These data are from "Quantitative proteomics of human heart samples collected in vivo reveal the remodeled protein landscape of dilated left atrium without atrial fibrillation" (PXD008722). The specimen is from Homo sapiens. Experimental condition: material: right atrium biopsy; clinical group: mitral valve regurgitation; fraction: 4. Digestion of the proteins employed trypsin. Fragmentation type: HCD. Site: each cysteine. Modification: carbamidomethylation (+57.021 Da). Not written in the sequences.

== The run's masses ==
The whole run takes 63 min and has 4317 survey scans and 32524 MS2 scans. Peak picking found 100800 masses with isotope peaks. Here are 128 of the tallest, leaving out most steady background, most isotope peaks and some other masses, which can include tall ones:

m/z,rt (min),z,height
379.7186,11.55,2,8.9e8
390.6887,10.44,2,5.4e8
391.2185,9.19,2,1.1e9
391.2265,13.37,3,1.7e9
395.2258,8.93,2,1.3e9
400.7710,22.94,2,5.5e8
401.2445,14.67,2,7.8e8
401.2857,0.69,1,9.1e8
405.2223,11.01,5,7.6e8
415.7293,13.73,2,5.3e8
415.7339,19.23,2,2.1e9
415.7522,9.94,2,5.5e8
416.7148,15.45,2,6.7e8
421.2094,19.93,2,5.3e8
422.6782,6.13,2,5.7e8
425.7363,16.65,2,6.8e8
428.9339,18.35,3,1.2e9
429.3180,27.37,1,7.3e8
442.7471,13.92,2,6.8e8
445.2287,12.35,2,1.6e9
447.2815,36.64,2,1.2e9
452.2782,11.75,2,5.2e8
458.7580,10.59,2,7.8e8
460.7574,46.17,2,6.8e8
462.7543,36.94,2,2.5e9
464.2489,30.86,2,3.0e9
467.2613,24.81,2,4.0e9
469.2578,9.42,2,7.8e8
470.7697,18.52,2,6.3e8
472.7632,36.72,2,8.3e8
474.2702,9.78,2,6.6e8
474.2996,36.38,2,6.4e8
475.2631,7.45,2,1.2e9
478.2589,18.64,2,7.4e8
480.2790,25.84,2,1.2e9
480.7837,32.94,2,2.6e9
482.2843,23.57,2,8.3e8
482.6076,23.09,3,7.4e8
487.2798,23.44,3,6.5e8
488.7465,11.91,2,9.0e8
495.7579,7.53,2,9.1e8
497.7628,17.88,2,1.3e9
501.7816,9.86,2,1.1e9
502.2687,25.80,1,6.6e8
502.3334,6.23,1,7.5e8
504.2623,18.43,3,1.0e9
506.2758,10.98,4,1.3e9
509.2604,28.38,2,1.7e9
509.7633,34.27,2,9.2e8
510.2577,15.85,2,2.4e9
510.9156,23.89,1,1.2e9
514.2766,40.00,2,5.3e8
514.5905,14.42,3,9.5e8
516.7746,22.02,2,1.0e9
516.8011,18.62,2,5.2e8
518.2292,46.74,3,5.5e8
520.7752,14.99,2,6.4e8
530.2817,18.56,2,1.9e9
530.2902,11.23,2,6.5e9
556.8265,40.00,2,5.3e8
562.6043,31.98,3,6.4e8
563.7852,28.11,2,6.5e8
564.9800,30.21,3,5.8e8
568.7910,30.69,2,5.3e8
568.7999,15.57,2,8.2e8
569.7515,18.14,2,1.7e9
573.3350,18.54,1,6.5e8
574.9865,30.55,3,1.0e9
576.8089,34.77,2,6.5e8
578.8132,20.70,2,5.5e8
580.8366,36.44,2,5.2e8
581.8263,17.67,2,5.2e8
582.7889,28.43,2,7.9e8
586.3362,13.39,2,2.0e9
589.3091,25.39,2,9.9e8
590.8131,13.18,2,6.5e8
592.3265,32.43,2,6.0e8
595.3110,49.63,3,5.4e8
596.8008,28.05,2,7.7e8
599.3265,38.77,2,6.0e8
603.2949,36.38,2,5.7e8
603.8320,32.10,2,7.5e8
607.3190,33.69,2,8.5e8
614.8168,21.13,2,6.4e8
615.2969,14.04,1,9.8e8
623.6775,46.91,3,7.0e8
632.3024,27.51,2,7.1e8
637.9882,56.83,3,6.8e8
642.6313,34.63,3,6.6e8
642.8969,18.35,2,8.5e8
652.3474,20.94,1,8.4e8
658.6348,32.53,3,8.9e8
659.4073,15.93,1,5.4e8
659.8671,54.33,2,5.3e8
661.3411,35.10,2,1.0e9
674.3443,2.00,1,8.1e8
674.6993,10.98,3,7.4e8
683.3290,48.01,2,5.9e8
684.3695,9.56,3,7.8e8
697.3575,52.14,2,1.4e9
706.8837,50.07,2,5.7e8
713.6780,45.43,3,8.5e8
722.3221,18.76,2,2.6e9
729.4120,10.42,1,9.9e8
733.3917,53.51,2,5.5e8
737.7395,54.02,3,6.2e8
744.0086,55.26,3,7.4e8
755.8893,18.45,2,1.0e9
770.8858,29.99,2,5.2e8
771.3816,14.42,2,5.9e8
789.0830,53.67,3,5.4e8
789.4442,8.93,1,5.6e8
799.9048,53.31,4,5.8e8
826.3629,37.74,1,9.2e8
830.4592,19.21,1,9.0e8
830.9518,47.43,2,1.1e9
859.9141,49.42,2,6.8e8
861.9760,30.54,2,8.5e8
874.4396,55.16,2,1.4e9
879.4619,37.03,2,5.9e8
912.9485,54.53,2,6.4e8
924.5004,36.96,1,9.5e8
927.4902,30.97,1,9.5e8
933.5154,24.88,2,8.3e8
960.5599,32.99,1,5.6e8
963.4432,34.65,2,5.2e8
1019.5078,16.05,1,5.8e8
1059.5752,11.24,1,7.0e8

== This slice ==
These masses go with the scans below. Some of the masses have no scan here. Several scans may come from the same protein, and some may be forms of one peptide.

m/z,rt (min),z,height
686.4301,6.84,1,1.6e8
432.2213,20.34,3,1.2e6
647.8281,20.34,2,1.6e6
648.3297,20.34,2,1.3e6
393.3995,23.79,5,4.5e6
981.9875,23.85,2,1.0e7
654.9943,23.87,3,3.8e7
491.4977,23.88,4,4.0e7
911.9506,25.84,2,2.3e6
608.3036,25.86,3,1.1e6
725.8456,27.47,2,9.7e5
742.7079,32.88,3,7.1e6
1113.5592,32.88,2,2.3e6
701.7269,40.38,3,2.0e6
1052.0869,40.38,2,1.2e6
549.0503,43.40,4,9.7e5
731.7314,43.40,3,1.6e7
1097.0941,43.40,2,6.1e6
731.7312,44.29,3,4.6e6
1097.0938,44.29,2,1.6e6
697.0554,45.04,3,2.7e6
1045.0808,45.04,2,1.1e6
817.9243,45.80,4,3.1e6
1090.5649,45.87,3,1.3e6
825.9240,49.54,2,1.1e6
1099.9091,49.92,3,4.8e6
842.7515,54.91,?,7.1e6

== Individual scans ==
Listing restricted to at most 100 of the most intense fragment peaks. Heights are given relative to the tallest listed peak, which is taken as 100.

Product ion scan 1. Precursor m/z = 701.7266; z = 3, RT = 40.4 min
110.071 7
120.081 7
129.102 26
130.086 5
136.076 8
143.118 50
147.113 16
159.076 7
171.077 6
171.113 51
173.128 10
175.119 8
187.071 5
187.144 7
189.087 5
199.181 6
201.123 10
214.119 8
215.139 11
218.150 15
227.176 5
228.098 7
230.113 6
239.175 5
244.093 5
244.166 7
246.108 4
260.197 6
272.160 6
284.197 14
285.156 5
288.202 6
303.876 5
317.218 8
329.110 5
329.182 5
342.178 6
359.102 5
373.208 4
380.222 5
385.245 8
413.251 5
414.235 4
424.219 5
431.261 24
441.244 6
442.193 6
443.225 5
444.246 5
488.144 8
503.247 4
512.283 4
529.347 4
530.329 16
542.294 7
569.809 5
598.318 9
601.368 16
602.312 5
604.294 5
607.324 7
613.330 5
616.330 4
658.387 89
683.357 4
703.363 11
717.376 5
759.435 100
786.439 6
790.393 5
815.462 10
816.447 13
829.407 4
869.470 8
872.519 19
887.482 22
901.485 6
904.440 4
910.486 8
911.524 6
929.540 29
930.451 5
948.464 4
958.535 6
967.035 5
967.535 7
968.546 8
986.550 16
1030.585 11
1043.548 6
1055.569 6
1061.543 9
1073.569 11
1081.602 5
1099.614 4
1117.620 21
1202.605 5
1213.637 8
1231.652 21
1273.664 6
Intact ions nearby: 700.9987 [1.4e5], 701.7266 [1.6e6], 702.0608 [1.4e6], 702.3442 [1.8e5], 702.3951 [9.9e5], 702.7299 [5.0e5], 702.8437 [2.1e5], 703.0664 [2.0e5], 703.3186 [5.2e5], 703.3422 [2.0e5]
Annotation: 129.102 (y1-18), 130.086 (y1-17), 143.118 (a2), 147.113 (y1), 159.076 (int(TG)), 171.077 (int(ST-18)), 171.113 (b2), 187.144 (int(LT-28)), 189.087 (int(ST)), 201.123 (y2-17), 214.119 (int(VN)), 215.139 (int(LT)), 218.150 (y2), 228.098 (int(STG-18)), 230.113 (int(TGA)), 246.108 (int(STG)), 272.160 (int(LTG)), 284.197 (b3), 285.156 (int(AVN)), 317.218 (y3), 329.182 (int(GLTG)), 342.178 (int(GAVN)), 373.208 (int(LTGT)), 380.222 (y8^2), 385.245 (b4), 413.251 (y4-18), 414.235 (y4-17), 431.261 (y4), 444.246 (b9^2), 530.329 (y5), 601.368 (y6), 607.324 (b13-18^2), 616.330 (b13^2), 658.387 (y7), 759.435 (y8), 786.439 (b8), 869.470 (b9-18), 872.519 (y9), 887.482 (b9), 901.485 (y19-18^2), 910.486 (y19^2), 911.524 (y10-18), 929.540 (y10), 967.035 (y20^2), 967.535 (y20^2+i), 968.546 (b10-18), 986.550 (b10), 1030.585 (y11), 1055.569 (b11-18), 1099.614 (y12-18), 1117.620 (y12), 1213.637 (b13-18), 1231.652 (b13)
Best hit: AVLTGTKDTVSTGLTGAVNVAK (99%)

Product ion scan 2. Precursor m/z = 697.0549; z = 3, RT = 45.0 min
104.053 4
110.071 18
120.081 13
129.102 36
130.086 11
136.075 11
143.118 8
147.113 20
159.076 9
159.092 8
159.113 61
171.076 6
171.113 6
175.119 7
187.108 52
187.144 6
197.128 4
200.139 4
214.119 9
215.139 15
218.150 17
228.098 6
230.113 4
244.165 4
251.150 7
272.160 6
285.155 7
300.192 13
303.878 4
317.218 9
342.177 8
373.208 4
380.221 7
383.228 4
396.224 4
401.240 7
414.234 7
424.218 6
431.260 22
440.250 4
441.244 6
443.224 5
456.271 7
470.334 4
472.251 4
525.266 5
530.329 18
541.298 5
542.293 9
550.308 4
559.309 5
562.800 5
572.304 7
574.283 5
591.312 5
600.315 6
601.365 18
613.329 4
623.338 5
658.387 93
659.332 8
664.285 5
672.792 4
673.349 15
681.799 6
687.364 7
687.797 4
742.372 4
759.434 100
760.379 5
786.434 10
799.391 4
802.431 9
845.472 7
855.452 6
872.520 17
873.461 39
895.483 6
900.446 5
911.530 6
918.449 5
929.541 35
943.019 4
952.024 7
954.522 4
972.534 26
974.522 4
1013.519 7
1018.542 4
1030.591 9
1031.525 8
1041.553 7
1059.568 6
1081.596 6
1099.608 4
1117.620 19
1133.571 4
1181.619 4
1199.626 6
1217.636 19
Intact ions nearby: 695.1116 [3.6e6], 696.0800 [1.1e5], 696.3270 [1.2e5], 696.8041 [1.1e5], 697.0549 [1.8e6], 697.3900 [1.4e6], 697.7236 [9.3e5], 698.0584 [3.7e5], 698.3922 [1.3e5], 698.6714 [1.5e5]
Annotation: 129.102 (y1-18), 130.086 (y1-17), 143.118 (int(AV-28)), 147.113 (y1), 159.076 (int(TG)), 159.113 (y3^2), 171.113 (int(AV)), 187.108 (b2), 187.144 (int(LT-28)), 197.128 (int(LT-18)), 200.139 (y2-18), 214.119 (int(VN)), 215.139 (int(LT)), 218.150 (y2), 230.113 (int(TGA)), 272.160 (int(LTG)), 285.155 (int(AVN)), 300.192 (b3), 317.218 (y3), 342.177 (int(GAVN)), 373.208 (int(LTGT)), 380.221 (y8^2), 383.228 (b4-18), 401.240 (b4), 414.234 (y4-17), 431.260 (y4), 440.250 (b5-18), 456.271 (y10-18^2), 530.329 (y5), 541.298 (b6-18), 550.308 (y12-18^2), 559.309 (b6), 600.315 (b13-18^2), 601.365 (y6), 658.387 (y7), 759.434 (y8), 802.431 (b8), 845.472 (a9), 855.452 (b9-18), 872.520 (y9), 873.461 (b9), 895.483 (y19^2), 911.530 (y10-18), 929.541 (y10), 943.019 (y20-18^2), 952.024 (y20^2), 954.522 (b10-18), 972.534 (b10), 1030.591 (y11), 1041.553 (b11-18), 1059.568 (b11), 1099.608 (y12-18), 1117.620 (y12), 1199.626 (b13-18), 1217.636 (b13)
Best hit: SVLTGTKDAVSTGLTGAVNVAK (99%)

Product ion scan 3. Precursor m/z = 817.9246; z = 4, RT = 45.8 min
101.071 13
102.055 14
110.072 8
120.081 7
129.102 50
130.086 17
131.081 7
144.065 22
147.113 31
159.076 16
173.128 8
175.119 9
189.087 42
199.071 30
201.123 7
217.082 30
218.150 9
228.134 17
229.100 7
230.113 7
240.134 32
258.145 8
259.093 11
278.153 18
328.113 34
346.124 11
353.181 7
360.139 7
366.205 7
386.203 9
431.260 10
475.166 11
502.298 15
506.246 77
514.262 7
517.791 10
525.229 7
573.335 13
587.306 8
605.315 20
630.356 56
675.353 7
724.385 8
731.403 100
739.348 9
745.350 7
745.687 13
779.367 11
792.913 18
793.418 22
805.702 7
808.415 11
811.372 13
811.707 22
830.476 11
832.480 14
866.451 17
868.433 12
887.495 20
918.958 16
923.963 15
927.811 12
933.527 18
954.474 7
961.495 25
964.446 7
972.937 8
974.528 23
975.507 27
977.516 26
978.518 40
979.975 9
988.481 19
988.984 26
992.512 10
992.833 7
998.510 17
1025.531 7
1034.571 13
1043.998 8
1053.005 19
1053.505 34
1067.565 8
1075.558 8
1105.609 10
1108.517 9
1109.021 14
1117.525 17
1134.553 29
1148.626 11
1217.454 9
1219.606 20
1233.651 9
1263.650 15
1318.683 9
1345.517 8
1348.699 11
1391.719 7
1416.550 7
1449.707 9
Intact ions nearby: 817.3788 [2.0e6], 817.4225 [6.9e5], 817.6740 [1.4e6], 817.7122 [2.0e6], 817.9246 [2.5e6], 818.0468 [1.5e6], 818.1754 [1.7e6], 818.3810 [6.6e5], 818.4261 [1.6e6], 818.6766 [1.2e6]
Annotation: 101.071 (imm(Q)), 129.102 (y1-18), 130.086 (y1-17), 131.081 (a2), 147.113 (y1), 159.076 (b2), 201.123 (y2-17), 218.150 (y2), 230.113 (int(TGA)), 240.134 (b3-18), 258.145 (b3), 366.205 (y8^2), 386.203 (b4), 431.260 (y4), 502.298 (y5), 573.335 (y6), 630.356 (y7), 731.403 (y8), 830.476 (y9), 868.433 (y18^2), 887.495 (y10), 918.958 (y19^2), 927.811 (y28^3), 961.495 (y29^3), 974.528 (y11), 975.507 (y20^2), 1067.565 (b21^2), 1075.558 (y22^2), 1117.525 (y12-17), 1134.553 (y12), 1219.606 (b12), 1318.683 (b13), 1449.707 (y15)
Best hit: GTVQTSVDTTKTVLTGTKDTVCSGVTGAANVAK via the M+1 peak (99%)

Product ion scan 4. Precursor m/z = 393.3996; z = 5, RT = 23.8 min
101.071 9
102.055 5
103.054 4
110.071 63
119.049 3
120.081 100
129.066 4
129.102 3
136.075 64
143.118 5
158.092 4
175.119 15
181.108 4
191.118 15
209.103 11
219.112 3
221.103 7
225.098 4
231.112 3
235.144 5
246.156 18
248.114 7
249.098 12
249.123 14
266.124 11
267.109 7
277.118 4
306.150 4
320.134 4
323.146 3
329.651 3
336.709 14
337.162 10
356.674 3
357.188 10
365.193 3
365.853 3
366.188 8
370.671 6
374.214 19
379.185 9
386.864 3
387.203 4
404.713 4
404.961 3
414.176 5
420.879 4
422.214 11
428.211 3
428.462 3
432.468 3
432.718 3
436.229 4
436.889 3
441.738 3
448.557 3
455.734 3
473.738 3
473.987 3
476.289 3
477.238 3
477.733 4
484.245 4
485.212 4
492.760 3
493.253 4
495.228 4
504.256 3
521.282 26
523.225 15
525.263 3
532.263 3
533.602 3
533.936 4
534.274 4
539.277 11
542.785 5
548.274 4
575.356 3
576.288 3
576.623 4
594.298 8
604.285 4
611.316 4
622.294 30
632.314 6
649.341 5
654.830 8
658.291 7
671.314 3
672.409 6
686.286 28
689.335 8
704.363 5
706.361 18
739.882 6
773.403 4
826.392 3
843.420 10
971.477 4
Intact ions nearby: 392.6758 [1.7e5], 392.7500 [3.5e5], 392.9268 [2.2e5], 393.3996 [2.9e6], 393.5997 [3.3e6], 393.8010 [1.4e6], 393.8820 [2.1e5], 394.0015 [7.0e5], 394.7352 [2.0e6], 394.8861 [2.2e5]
Annotation: 101.071 (imm(Q)), 102.055 (imm(E)), 110.071 (imm(H)), 120.081 (imm(F)), 158.092 (y1-17), 175.119 (y1), 181.108 (int(HA-28)), 191.118 (a2), 209.103 (int(HA)), 219.112 (b2), 225.098 (int(SH)), 246.156 (y2), 249.098 (int(EH-18)), 249.123 (int(FE-28)), 266.124 (int(QH)), 267.109 (int(EH)), 277.118 (int(FE)), 323.146 (int(QHG)), 357.188 (y3-17), 374.214 (y3), 414.176 (int(FEH)), 422.214 (y7^2), 436.229 (int(LQHG)), 436.889 (y11^3), 477.733 (y8-17^2), 485.212 (b4), 504.256 (y4-17), 521.282 (y4), 534.274 (y9-17^2), 539.277 (y14^3), 542.785 (y9^2), 611.316 (y10^2), 632.314 (y5-17), 649.341 (y5), 654.830 (y11^2), 689.335 (y6-17), 704.363 (y12^2), 706.361 (y6), 739.882 (y13^2), 826.392 (y7-17), 843.420 (y7), 971.477 (y8)
Best hit: AFEHAVSHLQHGQFQAR (99%)

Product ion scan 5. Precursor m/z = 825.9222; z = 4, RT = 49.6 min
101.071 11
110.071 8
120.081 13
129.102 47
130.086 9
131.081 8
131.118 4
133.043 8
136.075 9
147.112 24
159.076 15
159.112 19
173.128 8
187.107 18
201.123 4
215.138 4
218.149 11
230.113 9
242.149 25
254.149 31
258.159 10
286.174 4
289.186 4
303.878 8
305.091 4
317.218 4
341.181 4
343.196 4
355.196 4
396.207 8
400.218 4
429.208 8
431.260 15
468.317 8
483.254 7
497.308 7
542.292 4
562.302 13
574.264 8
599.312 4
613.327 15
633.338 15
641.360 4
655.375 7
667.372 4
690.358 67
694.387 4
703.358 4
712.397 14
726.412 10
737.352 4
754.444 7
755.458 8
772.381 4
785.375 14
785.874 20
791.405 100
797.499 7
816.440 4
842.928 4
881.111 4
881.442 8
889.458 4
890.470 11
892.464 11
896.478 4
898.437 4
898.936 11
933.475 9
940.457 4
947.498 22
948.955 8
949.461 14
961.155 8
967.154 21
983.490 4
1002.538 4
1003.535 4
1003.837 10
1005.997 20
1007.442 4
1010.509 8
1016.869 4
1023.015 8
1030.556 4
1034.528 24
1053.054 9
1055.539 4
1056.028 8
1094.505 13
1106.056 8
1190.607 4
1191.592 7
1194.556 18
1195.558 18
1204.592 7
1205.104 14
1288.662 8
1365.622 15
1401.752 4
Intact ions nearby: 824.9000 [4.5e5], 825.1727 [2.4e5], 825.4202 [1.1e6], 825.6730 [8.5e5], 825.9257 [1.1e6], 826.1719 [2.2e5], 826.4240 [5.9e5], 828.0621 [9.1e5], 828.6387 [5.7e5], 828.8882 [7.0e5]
Annotation: 101.071 (imm(Q)), 129.102 (y1-18), 130.086 (y1-17), 131.081 (a2), 133.043 (imm(C(cam))), 147.112 (y1), 159.076 (b2), 159.112 (y3^2), 201.123 (y2-17), 215.138 (int(TI)), 218.149 (y2), 230.113 (int(QT)), 242.149 (int(IQ)), 254.149 (b3-18), 305.091 (int(CSG)), 317.218 (y3), 343.196 (int(TIQ)), 396.207 (y8^2), 400.218 (b4), 431.260 (y4), 483.254 (b5-18), 562.302 (y5), 633.338 (y6), 690.358 (y7), 772.381 (b8), 791.405 (y8), 881.111 (y26^3), 881.442 (y26^3+i), 890.470 (y9), 898.437 (y18^2), 898.936 (y18^2+i), 947.498 (y10), 948.955 (y19^2), 949.461 (y19^2+i), 1034.528 (y11), 1194.556 (y12), 1195.558 (y12+i), 1204.592 (b24^2), 1205.104 (b24^2+i), 1288.662 (b13), 1401.752 (b14)
Best hit: GTIQTGVDTSKTVLTGTKDTVCSGVTGAMNVAK via the M+3 peak (99%)

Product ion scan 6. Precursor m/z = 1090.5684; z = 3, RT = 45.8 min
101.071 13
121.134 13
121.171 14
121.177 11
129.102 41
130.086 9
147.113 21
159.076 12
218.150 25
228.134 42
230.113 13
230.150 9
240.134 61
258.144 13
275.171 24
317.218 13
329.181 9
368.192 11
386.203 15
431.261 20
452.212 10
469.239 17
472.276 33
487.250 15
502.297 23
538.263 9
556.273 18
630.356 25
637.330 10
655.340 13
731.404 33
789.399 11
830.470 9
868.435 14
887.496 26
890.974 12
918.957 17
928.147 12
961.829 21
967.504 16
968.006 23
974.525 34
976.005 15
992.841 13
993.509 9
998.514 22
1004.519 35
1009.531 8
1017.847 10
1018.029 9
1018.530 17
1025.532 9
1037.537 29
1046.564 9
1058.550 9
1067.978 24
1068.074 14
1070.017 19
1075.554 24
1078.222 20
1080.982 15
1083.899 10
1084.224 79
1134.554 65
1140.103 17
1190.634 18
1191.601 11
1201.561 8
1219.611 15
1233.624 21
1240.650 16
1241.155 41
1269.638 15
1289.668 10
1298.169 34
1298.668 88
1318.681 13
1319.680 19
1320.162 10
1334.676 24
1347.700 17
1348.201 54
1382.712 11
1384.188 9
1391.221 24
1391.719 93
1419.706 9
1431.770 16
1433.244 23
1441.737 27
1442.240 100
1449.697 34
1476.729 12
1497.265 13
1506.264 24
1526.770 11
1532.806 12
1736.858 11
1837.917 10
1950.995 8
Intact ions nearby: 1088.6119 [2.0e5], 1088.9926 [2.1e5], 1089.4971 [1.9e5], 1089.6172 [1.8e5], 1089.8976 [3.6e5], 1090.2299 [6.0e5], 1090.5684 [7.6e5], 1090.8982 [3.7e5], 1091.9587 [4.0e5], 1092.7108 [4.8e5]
Annotation: 101.071 (imm(Q)), 129.102 (y1-18), 130.086 (y1-17), 147.113 (y1), 159.076 (b2), 218.150 (y2), 228.134 (int(VQ)), 230.113 (int(QT)), 230.150 (a3), 240.134 (b3-18), 258.144 (b3), 317.218 (y3), 329.181 (int(TVQ)), 368.192 (b4-18), 386.203 (b4), 431.261 (y4), 469.239 (b5-18), 487.250 (b5), 502.297 (y5), 556.273 (b6-18), 630.356 (y7), 655.340 (b7-18), 731.404 (y8), 789.399 (y16^2), 830.470 (y9), 868.435 (y18^2), 887.496 (y10), 918.957 (y19^2), 967.504 (b19^2), 968.006 (b19^2+i), 974.525 (y11), 1018.029 (b20^2), 1018.530 (b20^2+i), 1058.550 (b21-18^2), 1075.554 (y22^2), 1083.899 (parent-18^3), 1084.224 (parent-17^3), 1134.554 (y12), 1219.611 (b12), 1233.624 (y13), 1240.650 (y25^2), 1241.155 (y25^2+i), 1298.169 (y26^2), 1298.668 (y26^2+i), 1318.681 (b13), 1319.680 (b13+i), 1334.676 (y14), 1347.700 (y27^2), 1348.201 (y27^2+i), 1382.712 (y28-17^2), 1391.221 (y28^2), 1391.719 (y28^2+i), 1431.770 (b14), 1441.737 (y29^2), 1442.240 (y29^2+i), 1449.697 (y15), 1497.265 (y30-17^2), 1532.806 (b15)
Best hit: GTVQTSVDTTKTVLTGTKDTVCSGVTGAANVAK via the M+2 peak (99%)

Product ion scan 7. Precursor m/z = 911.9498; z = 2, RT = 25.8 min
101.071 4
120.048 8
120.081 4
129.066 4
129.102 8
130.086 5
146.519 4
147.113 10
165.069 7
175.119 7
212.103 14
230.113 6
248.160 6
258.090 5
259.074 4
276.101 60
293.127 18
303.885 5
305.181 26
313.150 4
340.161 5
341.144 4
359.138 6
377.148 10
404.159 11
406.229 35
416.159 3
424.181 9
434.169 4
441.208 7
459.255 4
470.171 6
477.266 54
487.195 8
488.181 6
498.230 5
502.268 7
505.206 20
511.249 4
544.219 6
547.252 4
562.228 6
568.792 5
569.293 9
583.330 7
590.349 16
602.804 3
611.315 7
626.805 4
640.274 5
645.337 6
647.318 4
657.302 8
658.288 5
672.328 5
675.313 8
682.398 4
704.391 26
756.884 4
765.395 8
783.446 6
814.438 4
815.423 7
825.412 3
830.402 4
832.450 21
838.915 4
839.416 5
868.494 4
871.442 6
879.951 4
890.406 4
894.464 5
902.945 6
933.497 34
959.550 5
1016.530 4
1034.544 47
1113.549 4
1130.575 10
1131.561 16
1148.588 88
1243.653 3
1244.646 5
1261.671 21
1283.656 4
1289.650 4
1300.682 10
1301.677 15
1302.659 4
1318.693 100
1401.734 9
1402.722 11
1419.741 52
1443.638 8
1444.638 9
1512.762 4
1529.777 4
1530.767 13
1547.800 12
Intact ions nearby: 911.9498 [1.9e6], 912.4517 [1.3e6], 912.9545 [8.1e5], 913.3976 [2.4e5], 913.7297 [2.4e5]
Annotation: 101.071 (a2), 129.066 (b2), 129.102 (y1-18), 130.086 (y1-17), 147.113 (y1), 212.103 (b3-64), 230.113 (int(QT)), 248.160 (y2), 258.090 (b3-18), 276.101 (b3), 305.181 (y3), 340.161 (b4-64), 359.138 (int(M(ox)QT-18)), 377.148 (int(M(ox)QT)), 404.159 (b4), 406.229 (y4), 434.169 (int(M(ox)QTG)), 441.208 (b5-64), 459.255 (y5-18), 477.266 (y5), 487.195 (b5-18), 488.181 (b5-17), 498.230 (b6-64), 505.206 (b5), 544.219 (b6-18), 562.228 (b6), 590.349 (y6), 611.315 (b7-64), 647.318 (a7), 657.302 (b7-18), 658.288 (b7-17), 675.313 (b7), 704.391 (y7), 765.395 (y15-18^2), 814.438 (y8-18), 815.423 (y8-17), 832.450 (y8), 838.915 (y16-18^2), 839.416 (y16-18^2+i), 879.951 (parent-64^2), 890.406 (b9), 902.945 (parent-18^2), 933.497 (y9), 1016.530 (y10-18), 1034.544 (y10), 1130.575 (y11-18), 1131.561 (y11-17), 1148.588 (y11), 1243.653 (y12-18), 1244.646 (y12-17), 1261.671 (y12), 1300.682 (y13-18), 1301.677 (y13-17), 1318.693 (y13), 1401.734 (y14-18), 1402.722 (y14-17), 1419.741 (y14), 1529.777 (y15-18), 1530.767 (y15-17), 1547.800 (y15)
Best hit: GAM(ox)QTGLNTTQNIATGTK (99%)

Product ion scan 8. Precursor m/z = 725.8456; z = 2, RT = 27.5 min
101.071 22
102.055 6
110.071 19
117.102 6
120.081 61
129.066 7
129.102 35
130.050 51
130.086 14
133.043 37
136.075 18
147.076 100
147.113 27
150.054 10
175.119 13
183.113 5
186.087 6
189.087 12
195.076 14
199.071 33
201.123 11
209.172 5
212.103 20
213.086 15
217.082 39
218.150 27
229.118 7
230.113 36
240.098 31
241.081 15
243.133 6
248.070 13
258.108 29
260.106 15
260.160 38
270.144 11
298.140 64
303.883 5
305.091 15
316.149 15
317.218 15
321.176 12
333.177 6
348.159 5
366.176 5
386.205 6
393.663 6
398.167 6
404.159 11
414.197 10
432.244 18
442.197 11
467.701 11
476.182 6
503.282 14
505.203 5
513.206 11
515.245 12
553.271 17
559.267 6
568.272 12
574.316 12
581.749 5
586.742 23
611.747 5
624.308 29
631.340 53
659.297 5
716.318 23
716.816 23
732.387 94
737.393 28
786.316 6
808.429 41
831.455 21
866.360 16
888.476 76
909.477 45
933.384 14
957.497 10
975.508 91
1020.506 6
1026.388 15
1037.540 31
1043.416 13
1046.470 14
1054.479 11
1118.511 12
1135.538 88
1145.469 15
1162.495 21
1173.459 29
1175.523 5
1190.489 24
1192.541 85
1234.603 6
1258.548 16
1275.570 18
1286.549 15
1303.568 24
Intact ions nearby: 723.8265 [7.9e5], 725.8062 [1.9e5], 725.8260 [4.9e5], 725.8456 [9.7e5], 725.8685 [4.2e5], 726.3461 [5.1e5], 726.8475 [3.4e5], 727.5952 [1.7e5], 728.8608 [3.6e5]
Annotation: 129.102 (y1-18), 130.086 (y1-17), 133.043 (imm(C(cam))), 147.113 (y1), 189.087 (a2), 199.071 (b2-18), 201.123 (y2-17), 212.103 (int(TGA-18)), 217.082 (b2), 218.150 (y2), 230.113 (int(TGA)), 258.108 (int(AAN(deam))), 298.140 (b3-18), 305.091 (int(CSG)), 316.149 (b3), 317.218 (y3), 404.159 (int(VCSG)), 432.244 (y4), 476.182 (b4), 503.282 (y5), 559.267 (y12-18^2), 568.272 (y12^2), 574.316 (y6), 631.340 (y7), 732.387 (y8), 831.455 (y9), 888.476 (y10), 957.497 (y11-18), 975.508 (y11), 1118.511 (y12-17), 1135.538 (y12), 1234.603 (y13)
Best hit: DTVCSGVTGAAN(deam)VAK (99%)

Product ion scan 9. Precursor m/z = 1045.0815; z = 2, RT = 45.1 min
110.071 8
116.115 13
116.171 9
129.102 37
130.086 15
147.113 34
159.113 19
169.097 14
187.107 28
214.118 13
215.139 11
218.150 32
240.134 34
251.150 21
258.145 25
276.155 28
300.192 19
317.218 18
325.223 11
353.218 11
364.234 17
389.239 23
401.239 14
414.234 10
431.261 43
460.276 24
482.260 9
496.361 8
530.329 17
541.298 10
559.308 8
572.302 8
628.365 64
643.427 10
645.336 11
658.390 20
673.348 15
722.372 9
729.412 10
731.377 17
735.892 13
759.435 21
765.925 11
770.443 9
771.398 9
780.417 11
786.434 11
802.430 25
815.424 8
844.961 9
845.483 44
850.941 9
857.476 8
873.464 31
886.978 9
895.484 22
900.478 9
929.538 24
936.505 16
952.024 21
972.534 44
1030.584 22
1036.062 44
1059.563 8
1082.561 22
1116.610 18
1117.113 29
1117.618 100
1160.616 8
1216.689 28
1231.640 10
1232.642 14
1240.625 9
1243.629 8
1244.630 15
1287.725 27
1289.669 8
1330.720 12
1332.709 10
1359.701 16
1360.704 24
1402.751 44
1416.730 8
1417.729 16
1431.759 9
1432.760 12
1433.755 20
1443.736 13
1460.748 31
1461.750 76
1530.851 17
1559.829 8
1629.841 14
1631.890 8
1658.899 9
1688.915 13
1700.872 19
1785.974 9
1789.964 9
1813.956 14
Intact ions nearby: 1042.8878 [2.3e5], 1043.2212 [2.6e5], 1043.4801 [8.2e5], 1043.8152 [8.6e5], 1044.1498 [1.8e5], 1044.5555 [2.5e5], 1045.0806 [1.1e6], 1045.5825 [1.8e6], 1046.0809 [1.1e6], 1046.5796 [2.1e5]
Same neutral mass as scan 2, in a different charge state and at about the same time. Shared peaks include scan 2's y5, y7, y8, y10, y11, y12, y19^2 and y20^2.
Annotation: 129.102 (y1-18), 130.086 (y1-17), 147.113 (y1), 159.113 (a2), 169.097 (b2-18), 187.107 (b2), 214.118 (int(VN)), 215.139 (int(LT)), 218.150 (y2), 240.134 (int(AVS-18)), 258.145 (int(AVS)), 300.192 (b3), 317.218 (y3), 401.239 (b4), 414.234 (y4-17), 431.261 (y4), 530.329 (y5), 541.298 (b6-18), 559.308 (b6), 572.302 (b12-17^2), 658.390 (y7), 735.892 (b16-18^2), 759.435 (y8), 765.925 (y16^2), 780.417 (b17^2), 802.430 (b8), 844.961 (y18^2), 873.464 (b9), 886.978 (b19^2), 895.484 (y19^2), 929.538 (y10), 936.505 (b20^2), 952.024 (y20^2), 972.534 (b10), 1030.584 (y11), 1059.563 (b11), 1117.618 (y12), 1160.616 (b12), 1216.689 (y13), 1287.725 (y14), 1330.720 (b14), 1402.751 (y15), 1431.759 (b15), 1432.760 (b15+i), 1433.755 (b15+2i), 1530.851 (y16), 1559.829 (b17), 1631.890 (y17), 1658.899 (b18), 1688.915 (y18), 1789.964 (y19)
Best hit: SVLTGTKDAVSTGLTGAVNVAK (99%)
Another precursor seems to contribute: RLLLFSDGNSQGATPAAIEK (2+), giving 276.155 (y2), 389.239 (y3), 460.276 (y4), 496.361 (b4), 628.365 (y6), 643.427 (b5), 729.412 (y7), 845.483 (b7), 857.476 (y9), 1231.640 (b11), 1243.629 (y13), 1359.701 (b13), 1460.748 (b14)

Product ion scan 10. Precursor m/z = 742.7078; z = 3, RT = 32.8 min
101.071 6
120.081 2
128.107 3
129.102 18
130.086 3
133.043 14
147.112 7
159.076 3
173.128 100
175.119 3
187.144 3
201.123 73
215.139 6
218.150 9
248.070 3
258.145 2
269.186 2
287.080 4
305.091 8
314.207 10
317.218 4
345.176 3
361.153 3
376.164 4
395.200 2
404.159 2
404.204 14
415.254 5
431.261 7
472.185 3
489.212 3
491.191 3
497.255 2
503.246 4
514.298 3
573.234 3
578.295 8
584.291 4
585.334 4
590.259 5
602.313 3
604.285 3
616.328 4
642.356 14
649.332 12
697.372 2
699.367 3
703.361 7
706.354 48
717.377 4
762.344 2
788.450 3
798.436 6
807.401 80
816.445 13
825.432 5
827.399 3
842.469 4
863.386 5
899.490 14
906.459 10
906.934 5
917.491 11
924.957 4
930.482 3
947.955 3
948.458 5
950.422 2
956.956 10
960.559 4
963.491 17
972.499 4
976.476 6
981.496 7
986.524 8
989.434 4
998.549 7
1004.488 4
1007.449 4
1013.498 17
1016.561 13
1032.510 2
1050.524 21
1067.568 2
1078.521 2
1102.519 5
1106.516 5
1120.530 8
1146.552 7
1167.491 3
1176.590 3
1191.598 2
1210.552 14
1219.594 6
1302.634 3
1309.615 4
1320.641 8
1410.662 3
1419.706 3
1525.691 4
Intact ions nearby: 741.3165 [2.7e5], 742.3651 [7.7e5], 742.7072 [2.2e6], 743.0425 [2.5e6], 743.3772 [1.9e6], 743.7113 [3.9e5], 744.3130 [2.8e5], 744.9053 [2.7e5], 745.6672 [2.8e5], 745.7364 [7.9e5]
Annotation: 129.102 (y1-18), 130.086 (y1-17), 133.043 (imm(C(cam))), 147.112 (y1), 159.076 (int(TG)), 173.128 (a2), 187.144 (int(LT-28)), 201.123 (b2), 215.139 (int(LT)), 218.150 (y2), 248.070 (int(CS)), 258.145 (int(GVT)), 287.080 (int(CSG-18)), 305.091 (int(CSG)), 314.207 (b3), 317.218 (y3), 345.176 (int(TKD)), 361.153 (int(TVC)), 395.200 (y8-18^2), 404.159 (int(VCSG)), 404.204 (y8^2), 415.254 (b4), 431.261 (y4), 514.298 (y5-64), 578.295 (y5), 585.334 (y6-64), 642.356 (y7-64), 649.332 (y6), 706.354 (y7), 788.450 (a8), 798.436 (b8-18), 807.401 (y8), 816.445 (b8), 827.399 (y16^2), 842.469 (y9-64), 899.490 (y10-64), 917.491 (b9), 924.957 (y19-64^2), 947.955 (y19-18^2), 948.458 (y19-18^2+i), 956.956 (y19^2), 963.491 (y10), 981.496 (y20-64^2), 986.524 (y11-64), 998.549 (b10-18), 1004.488 (y20-18^2), 1013.498 (y20^2), 1016.561 (b10), 1032.510 (y11-18), 1050.524 (y11), 1146.552 (y12-64), 1176.590 (b11), 1210.552 (y12), 1302.634 (b13-18), 1309.615 (y13), 1320.641 (b13), 1410.662 (y14), 1419.706 (b14), 1525.691 (y15)
Best hit: TVLTGTKDTVCSGVTGAM(ox)NVAK (99%)

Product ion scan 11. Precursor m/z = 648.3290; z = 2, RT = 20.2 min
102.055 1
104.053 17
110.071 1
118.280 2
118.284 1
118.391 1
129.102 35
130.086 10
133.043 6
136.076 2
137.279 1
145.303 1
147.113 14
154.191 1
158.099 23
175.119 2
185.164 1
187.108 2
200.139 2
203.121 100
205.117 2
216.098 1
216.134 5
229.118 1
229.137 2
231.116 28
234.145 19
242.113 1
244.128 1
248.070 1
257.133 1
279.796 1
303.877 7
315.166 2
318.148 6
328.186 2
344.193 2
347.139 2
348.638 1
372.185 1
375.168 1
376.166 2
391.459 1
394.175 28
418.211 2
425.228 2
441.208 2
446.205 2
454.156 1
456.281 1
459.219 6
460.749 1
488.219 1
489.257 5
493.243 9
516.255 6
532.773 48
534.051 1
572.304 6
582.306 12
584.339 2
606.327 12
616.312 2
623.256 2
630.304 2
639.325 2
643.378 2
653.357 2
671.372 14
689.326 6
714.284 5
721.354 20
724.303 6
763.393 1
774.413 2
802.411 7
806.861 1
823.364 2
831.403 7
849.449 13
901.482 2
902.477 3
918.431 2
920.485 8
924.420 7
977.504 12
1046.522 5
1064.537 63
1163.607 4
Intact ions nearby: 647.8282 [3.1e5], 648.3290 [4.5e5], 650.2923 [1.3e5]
Annotation: 104.053 (imm(M)), 129.102 (y1-18), 130.086 (y1-17), 133.043 (imm(C(cam))), 147.113 (y1), 187.108 (int(VS)), 200.139 (int(AK)), 203.121 (a2), 216.098 (int(SGA)), 216.134 (y2-18), 229.118 (int(DL)), 231.116 (b2), 234.145 (y2), 244.128 (int(KD)), 248.070 (int(CS)), 315.166 (int(AKD)), 318.148 (b3), 328.186 (int(DLV)), 344.193 (int(SGAK)), 347.139 (int(VCS)), 372.185 (int(GAKD)), 375.168 (b4), 376.166 (y3-18), 394.175 (y3), 418.211 (a5), 425.228 (y7^2), 446.205 (b5), 456.281 (int(KDLV)), 460.749 (y8^2), 488.219 (int(DLVC)), 489.257 (y9^2), 493.243 (y4), 532.773 (y10^2), 582.306 (y11^2), 606.327 (y5), 689.326 (b7), 721.354 (y6), 774.413 (a8), 802.411 (b8), 849.449 (y7), 901.482 (b9), 902.477 (y8-18), 920.485 (y8), 977.504 (y9), 1046.522 (y10-18), 1064.537 (y10), 1163.607 (y11)
Best hit: MVSGAKDLVCSK via the M+1 peak (99%)

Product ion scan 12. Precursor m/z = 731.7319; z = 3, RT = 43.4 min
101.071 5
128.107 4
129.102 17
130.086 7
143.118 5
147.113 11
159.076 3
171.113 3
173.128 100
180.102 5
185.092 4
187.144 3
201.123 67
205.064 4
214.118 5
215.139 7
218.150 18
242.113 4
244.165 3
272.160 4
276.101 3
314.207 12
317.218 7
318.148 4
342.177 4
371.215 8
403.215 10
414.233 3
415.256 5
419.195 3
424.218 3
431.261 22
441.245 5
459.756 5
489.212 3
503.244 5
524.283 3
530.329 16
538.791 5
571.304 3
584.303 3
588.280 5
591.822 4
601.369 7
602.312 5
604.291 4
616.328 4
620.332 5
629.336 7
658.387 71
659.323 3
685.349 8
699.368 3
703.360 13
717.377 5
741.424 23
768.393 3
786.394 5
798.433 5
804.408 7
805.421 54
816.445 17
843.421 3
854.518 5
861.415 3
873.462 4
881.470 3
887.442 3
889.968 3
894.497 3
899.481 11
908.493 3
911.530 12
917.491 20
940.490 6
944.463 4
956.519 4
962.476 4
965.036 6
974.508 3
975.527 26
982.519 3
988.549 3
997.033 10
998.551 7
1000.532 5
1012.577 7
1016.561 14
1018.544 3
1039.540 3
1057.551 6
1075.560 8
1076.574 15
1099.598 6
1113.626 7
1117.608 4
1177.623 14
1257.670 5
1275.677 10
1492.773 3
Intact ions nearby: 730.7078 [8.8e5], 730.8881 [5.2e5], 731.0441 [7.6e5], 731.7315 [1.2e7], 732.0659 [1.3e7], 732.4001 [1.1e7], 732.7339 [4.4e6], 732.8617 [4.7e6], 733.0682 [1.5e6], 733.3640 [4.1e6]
Annotation: 129.102 (y1-18), 130.086 (y1-17), 143.118 (int(GL-28)), 147.113 (y1), 159.076 (int(TG)), 171.113 (int(GL)), 173.128 (a2), 187.144 (int(LT-28)), 201.123 (b2), 205.064 (int(M(ox)G)), 214.118 (int(VN)), 215.139 (int(LT)), 218.150 (y2), 272.160 (int(LTG)), 276.101 (int(M(ox)GA)), 314.207 (b3), 317.218 (y3), 318.148 (int(GLM(ox))), 342.177 (int(GAVN)), 371.215 (y8-64^2), 403.215 (y8^2), 414.233 (y4-17), 415.256 (b4), 419.195 (int(TGLM(ox))), 431.261 (y4), 459.756 (y9^2), 530.329 (y5), 538.791 (y11^2), 601.369 (y6), 629.336 (b13-18^2), 658.387 (y7), 741.424 (y8-64), 798.433 (b8-18), 805.421 (y8), 816.445 (b8), 889.968 (y18^2), 899.481 (b9-18), 908.493 (y19-64^2), 911.530 (y10-64), 917.491 (b9), 940.490 (y19^2), 965.036 (y20-64^2), 975.527 (y10), 997.033 (y20^2), 998.551 (b10-18), 1012.577 (y11-64), 1016.561 (b10), 1076.574 (y11), 1099.598 (b11-18), 1113.626 (y12-64), 1117.608 (b11), 1177.623 (y12), 1257.670 (b13-18), 1275.677 (b13), 1492.773 (y15)
Best hit: TVLTGTKDTVTTGLM(ox)GAVNVAK (99%)

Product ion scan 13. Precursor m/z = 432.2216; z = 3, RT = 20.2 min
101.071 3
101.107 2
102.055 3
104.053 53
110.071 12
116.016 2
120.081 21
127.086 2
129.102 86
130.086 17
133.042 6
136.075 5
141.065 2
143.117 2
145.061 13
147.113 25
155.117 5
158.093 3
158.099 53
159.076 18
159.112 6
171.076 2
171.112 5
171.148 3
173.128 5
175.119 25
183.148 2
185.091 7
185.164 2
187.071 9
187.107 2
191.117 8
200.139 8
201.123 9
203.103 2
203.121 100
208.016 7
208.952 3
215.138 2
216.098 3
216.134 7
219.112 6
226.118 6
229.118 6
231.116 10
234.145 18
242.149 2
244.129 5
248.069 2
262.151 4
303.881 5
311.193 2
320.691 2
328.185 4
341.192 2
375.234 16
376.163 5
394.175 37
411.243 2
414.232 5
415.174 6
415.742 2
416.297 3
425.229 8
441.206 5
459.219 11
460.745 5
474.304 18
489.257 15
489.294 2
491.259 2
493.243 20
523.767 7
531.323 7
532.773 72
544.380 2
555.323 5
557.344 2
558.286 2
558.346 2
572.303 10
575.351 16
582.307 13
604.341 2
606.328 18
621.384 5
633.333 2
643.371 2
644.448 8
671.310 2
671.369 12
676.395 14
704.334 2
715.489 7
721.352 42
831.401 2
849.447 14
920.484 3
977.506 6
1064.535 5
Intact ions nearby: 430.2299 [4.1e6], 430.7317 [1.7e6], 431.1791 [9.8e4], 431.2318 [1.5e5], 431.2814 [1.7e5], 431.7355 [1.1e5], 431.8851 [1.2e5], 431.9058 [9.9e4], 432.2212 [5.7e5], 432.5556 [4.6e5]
Annotation: 101.107 (imm(K)), 104.053 (imm(M)), 129.102 (y1-18), 130.086 (y1-17), 133.042 (imm(C(cam))), 145.061 (int(SG)), 147.113 (y1), 159.112 (int(VS-28)), 187.107 (int(VS)), 200.139 (int(AK)), 201.123 (int(DL-28)), 203.121 (a2), 216.098 (int(SGA)), 216.134 (y2-18), 229.118 (int(DL)), 231.116 (b2), 234.145 (y2), 244.129 (int(KD)), 248.069 (int(CS)), 328.185 (int(DLV)), 376.163 (y3-18), 394.175 (y3), 425.229 (y7^2), 460.745 (y8^2), 489.257 (y9^2), 493.243 (y4), 523.767 (y10-18^2), 532.773 (y10^2), 582.307 (y11^2), 606.328 (y5), 671.310 (b7-18), 704.334 (y6-17), 721.352 (y6), 849.447 (y7), 920.484 (y8), 977.506 (y9), 1064.535 (y10)
Best hit: MVSGAKDLVCSK (99%)

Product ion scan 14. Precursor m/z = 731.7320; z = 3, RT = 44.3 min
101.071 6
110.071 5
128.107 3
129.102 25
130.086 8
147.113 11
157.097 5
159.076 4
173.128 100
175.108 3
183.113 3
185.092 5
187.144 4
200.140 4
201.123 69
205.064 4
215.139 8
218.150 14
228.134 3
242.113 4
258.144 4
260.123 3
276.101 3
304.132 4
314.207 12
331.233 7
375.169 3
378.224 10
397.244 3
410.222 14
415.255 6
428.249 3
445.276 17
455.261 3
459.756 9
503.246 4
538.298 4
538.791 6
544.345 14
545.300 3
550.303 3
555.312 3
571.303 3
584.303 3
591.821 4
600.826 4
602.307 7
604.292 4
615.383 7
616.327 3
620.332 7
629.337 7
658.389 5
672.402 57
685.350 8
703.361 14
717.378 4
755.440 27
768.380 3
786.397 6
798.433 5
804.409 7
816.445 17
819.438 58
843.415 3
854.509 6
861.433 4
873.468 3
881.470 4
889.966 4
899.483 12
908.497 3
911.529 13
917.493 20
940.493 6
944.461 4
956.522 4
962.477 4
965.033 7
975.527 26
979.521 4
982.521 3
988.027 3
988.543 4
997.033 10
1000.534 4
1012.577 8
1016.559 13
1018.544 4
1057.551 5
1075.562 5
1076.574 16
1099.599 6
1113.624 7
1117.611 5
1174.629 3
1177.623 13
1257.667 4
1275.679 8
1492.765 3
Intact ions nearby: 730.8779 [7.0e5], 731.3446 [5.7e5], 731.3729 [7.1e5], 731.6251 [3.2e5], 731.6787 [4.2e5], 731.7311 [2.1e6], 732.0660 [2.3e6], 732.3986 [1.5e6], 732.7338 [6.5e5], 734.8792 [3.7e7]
Annotation: 129.102 (y1-18), 130.086 (y1-17), 147.113 (y1), 157.097 (int(GV)), 159.076 (int(TG)), 173.128 (a2), 183.113 (b2-18), 187.144 (int(LT-28)), 200.140 (y2-18), 201.123 (b2), 205.064 (int(M(ox)G)), 215.139 (int(LT)), 218.150 (y2), 228.134 (int(NL)), 242.113 (int(TGT-18)), 258.144 (int(TGV)), 260.123 (int(TGT)), 276.101 (int(M(ox)GA)), 304.132 (int(GVM(ox))), 314.207 (b3), 331.233 (y3), 375.169 (int(VM(ox)GA)), 378.224 (y8-64^2), 397.244 (b4-18), 410.222 (y8^2), 415.255 (b4), 428.249 (y4-17), 445.276 (y4), 459.756 (y9^2), 538.791 (y11^2), 544.345 (y5), 550.303 (b11-18^2), 555.312 (b6-18), 600.826 (b12-18^2), 615.383 (y6), 629.337 (b13-18^2), 672.402 (y7), 755.440 (y8-64), 798.433 (b8-18), 816.445 (b8), 819.438 (y8), 854.509 (y9-64), 889.966 (y18^2), 899.483 (b9-18), 908.497 (y19-64^2), 911.529 (y10-64), 917.493 (b9), 940.493 (y19^2), 965.033 (y20-64^2), 975.527 (y10), 979.521 (b20-18^2), 988.027 (y20-18^2), 997.033 (y20^2), 1012.577 (y11-64), 1016.559 (b10), 1076.574 (y11), 1099.599 (b11-18), 1113.624 (y12-64), 1117.611 (b11), 1177.623 (y12), 1257.667 (b13-18), 1275.679 (b13), 1492.765 (y15)
Best hit: TVLTGTKDTVTTGVM(ox)GAVNLAK (99%)

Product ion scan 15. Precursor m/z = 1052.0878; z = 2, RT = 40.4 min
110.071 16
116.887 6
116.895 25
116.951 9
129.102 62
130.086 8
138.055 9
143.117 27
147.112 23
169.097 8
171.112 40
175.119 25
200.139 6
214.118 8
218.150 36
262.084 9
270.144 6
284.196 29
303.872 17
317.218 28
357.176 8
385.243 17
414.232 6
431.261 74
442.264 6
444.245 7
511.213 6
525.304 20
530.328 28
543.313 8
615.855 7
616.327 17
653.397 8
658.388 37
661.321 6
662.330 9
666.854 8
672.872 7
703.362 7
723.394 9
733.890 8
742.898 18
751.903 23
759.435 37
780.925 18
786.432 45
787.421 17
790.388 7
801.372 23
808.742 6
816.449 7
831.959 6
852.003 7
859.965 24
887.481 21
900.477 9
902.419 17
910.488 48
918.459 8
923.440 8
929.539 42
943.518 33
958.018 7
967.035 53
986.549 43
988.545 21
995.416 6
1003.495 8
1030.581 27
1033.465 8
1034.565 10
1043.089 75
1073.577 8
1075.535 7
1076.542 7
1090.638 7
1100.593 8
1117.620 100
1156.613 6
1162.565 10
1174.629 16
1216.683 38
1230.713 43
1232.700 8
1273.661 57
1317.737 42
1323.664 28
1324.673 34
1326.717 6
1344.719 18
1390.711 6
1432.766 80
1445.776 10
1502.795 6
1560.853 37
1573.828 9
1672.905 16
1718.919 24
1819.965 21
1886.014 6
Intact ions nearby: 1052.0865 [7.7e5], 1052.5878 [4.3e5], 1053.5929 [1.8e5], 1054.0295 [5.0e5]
Same neutral mass as scan 1, at another charge and at about the same time. Shared peaks include that scan's y5, y7, y8, y10, y11, y12, y19^2 and y20^2.
Annotation: 129.102 (y1-18), 130.086 (y1-17), 143.117 (a2), 147.112 (y1), 171.112 (b2), 200.139 (y2-18), 214.118 (int(VN)), 218.150 (y2), 284.196 (b3), 317.218 (y3), 385.243 (b4), 414.232 (y4-17), 431.261 (y4), 442.264 (b5), 444.245 (int(KDTV)), 525.304 (b6-18), 530.328 (y5), 543.313 (b6), 616.327 (b13^2), 653.397 (b7-18), 658.388 (y7), 672.872 (b14^2), 723.394 (b15^2), 742.898 (b16-18^2), 751.903 (b16^2), 759.435 (y8), 780.925 (y16^2), 786.432 (b8), 787.421 (b17^2), 859.965 (y18^2), 887.481 (b9), 910.488 (y19^2), 929.539 (y10), 943.518 (b20^2), 958.018 (y20-18^2), 967.035 (y20^2), 986.549 (b10), 1030.581 (y11), 1043.089 (parent-18^2), 1073.577 (b11), 1100.593 (y12-17), 1117.620 (y12), 1156.613 (b12-18), 1174.629 (b12), 1216.683 (y13), 1317.737 (y14), 1326.717 (b14-18), 1344.719 (b14), 1432.766 (y15), 1445.776 (b15), 1502.795 (b16), 1560.853 (y16), 1573.828 (b17), 1672.905 (b18), 1718.919 (y18), 1819.965 (y19), 1886.014 (b20)
Best hit: AVLTGTKDTVSTGLTGAVNVAK (99%)

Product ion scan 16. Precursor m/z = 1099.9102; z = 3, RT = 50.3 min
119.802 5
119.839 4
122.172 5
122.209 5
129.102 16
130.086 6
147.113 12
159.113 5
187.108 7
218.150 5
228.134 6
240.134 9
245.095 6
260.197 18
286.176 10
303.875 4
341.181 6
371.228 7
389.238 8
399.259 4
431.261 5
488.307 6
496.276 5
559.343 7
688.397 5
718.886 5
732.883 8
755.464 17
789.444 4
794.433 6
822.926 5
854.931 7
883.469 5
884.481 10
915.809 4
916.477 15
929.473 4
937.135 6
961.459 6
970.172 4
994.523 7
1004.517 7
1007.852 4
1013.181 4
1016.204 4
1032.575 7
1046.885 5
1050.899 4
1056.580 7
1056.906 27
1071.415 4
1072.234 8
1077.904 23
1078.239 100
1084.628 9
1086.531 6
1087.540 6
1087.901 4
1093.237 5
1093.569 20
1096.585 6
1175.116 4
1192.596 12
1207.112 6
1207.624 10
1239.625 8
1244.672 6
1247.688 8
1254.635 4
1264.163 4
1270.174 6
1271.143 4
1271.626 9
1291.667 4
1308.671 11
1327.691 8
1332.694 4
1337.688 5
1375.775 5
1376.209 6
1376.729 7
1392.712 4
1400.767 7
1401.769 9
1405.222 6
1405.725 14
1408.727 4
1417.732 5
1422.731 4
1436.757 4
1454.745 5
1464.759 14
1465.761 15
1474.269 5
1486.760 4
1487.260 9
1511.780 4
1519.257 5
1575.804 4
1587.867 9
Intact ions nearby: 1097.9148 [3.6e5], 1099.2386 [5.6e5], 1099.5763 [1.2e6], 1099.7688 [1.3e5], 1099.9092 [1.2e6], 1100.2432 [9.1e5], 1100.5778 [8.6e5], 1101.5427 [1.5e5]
Annotation: 129.102 (y1-18), 130.086 (y1-17), 147.113 (y1), 159.113 (y3^2), 218.150 (y2), 240.134 (b3-18), 431.261 (y4), 688.397 (y7), 789.444 (y8), 1004.517 (y20^2), 1032.575 (y11), 1093.237 (parent-18^3), 1093.569 (parent-17^3), 1192.596 (y12), 1291.667 (y13), 1376.729 (y27^2), 1392.712 (y14), 1401.769 (b14), 1405.222 (y28^2), 1405.725 (y28^2+i)
Best hit: GTVQTGVDTTKTVLTGTKDTVCSGVTSAVNVAK via the M+2 peak (90%)

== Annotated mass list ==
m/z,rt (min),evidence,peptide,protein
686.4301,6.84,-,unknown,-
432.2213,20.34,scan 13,MVSGAKDLVCSK,PLIN4
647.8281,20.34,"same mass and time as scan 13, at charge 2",MVSGAKDLVCSK,PLIN4
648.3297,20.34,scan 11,MVSGAKDLVCSK via the M+1 peak,PLIN4
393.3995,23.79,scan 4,AFEHAVSHLQHGQFQAR,PLIN4
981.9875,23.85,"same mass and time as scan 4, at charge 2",AFEHAVSHLQHGQFQAR,PLIN4
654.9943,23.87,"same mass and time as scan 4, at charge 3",AFEHAVSHLQHGQFQAR,PLIN4
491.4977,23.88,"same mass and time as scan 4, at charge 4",AFEHAVSHLQHGQFQAR,PLIN4
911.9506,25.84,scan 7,GAM(ox)QTGLNTTQNIATGTK,PLIN4
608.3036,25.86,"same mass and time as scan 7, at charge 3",GAM(ox)QTGLNTTQNIATGTK,PLIN4
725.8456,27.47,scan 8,DTVCSGVTGAAN(deam)VAK,PLIN4
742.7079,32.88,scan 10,TVLTGTKDTVCSGVTGAM(ox)NVAK,PLIN4
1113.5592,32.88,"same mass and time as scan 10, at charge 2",TVLTGTKDTVCSGVTGAM(ox)NVAK,PLIN4
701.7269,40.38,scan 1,AVLTGTKDTVSTGLTGAVNVAK,PLIN4
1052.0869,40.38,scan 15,AVLTGTKDTVSTGLTGAVNVAK,PLIN4
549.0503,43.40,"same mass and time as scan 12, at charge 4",TVLTGTKDTVTTGLM(ox)GAVNVAK,PLIN4
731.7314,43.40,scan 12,TVLTGTKDTVTTGLM(ox)GAVNVAK,PLIN4
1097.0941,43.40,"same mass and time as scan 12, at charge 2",TVLTGTKDTVTTGLM(ox)GAVNVAK,PLIN4
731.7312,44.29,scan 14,TVLTGTKDTVTTGVM(ox)GAVNLAK,PLIN4
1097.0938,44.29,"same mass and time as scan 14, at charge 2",TVLTGTKDTVTTGVM(ox)GAVNLAK,PLIN4
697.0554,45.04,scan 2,SVLTGTKDAVSTGLTGAVNVAK,PLIN4
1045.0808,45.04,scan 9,SVLTGTKDAVSTGLTGAVNVAK,PLIN4
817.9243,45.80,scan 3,GTVQTSVDTTKTVLTGTKDTVCSGVTGAANVAK via the M+1 peak,PLIN4
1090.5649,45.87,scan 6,GTVQTSVDTTKTVLTGTKDTVCSGVTGAANVAK via the M+2 peak,PLIN4
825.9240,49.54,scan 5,GTIQTGVDTSKTVLTGTKDTVCSGVTGAMNVAK via the M+3 peak,PLIN4
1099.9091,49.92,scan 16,GTVQTGVDTTKTVLTGTKDTVCSGVTSAVNVAK via the M+2 peak,PLIN4
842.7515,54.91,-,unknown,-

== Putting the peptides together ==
- Scans 1, 2, 3, 4, 5, 6, 7, 8, 9, 10, 11, 12, 13, 14, 15 and 16: 12 peptides of Perilipin-4 (PLIN4, Q96Q06). These scans cover residues 87-98, 163-184, 196-217, 262-316, 416-433, 467-481, 493-547, 691-745 and 1206-1222 of its 1371 residues.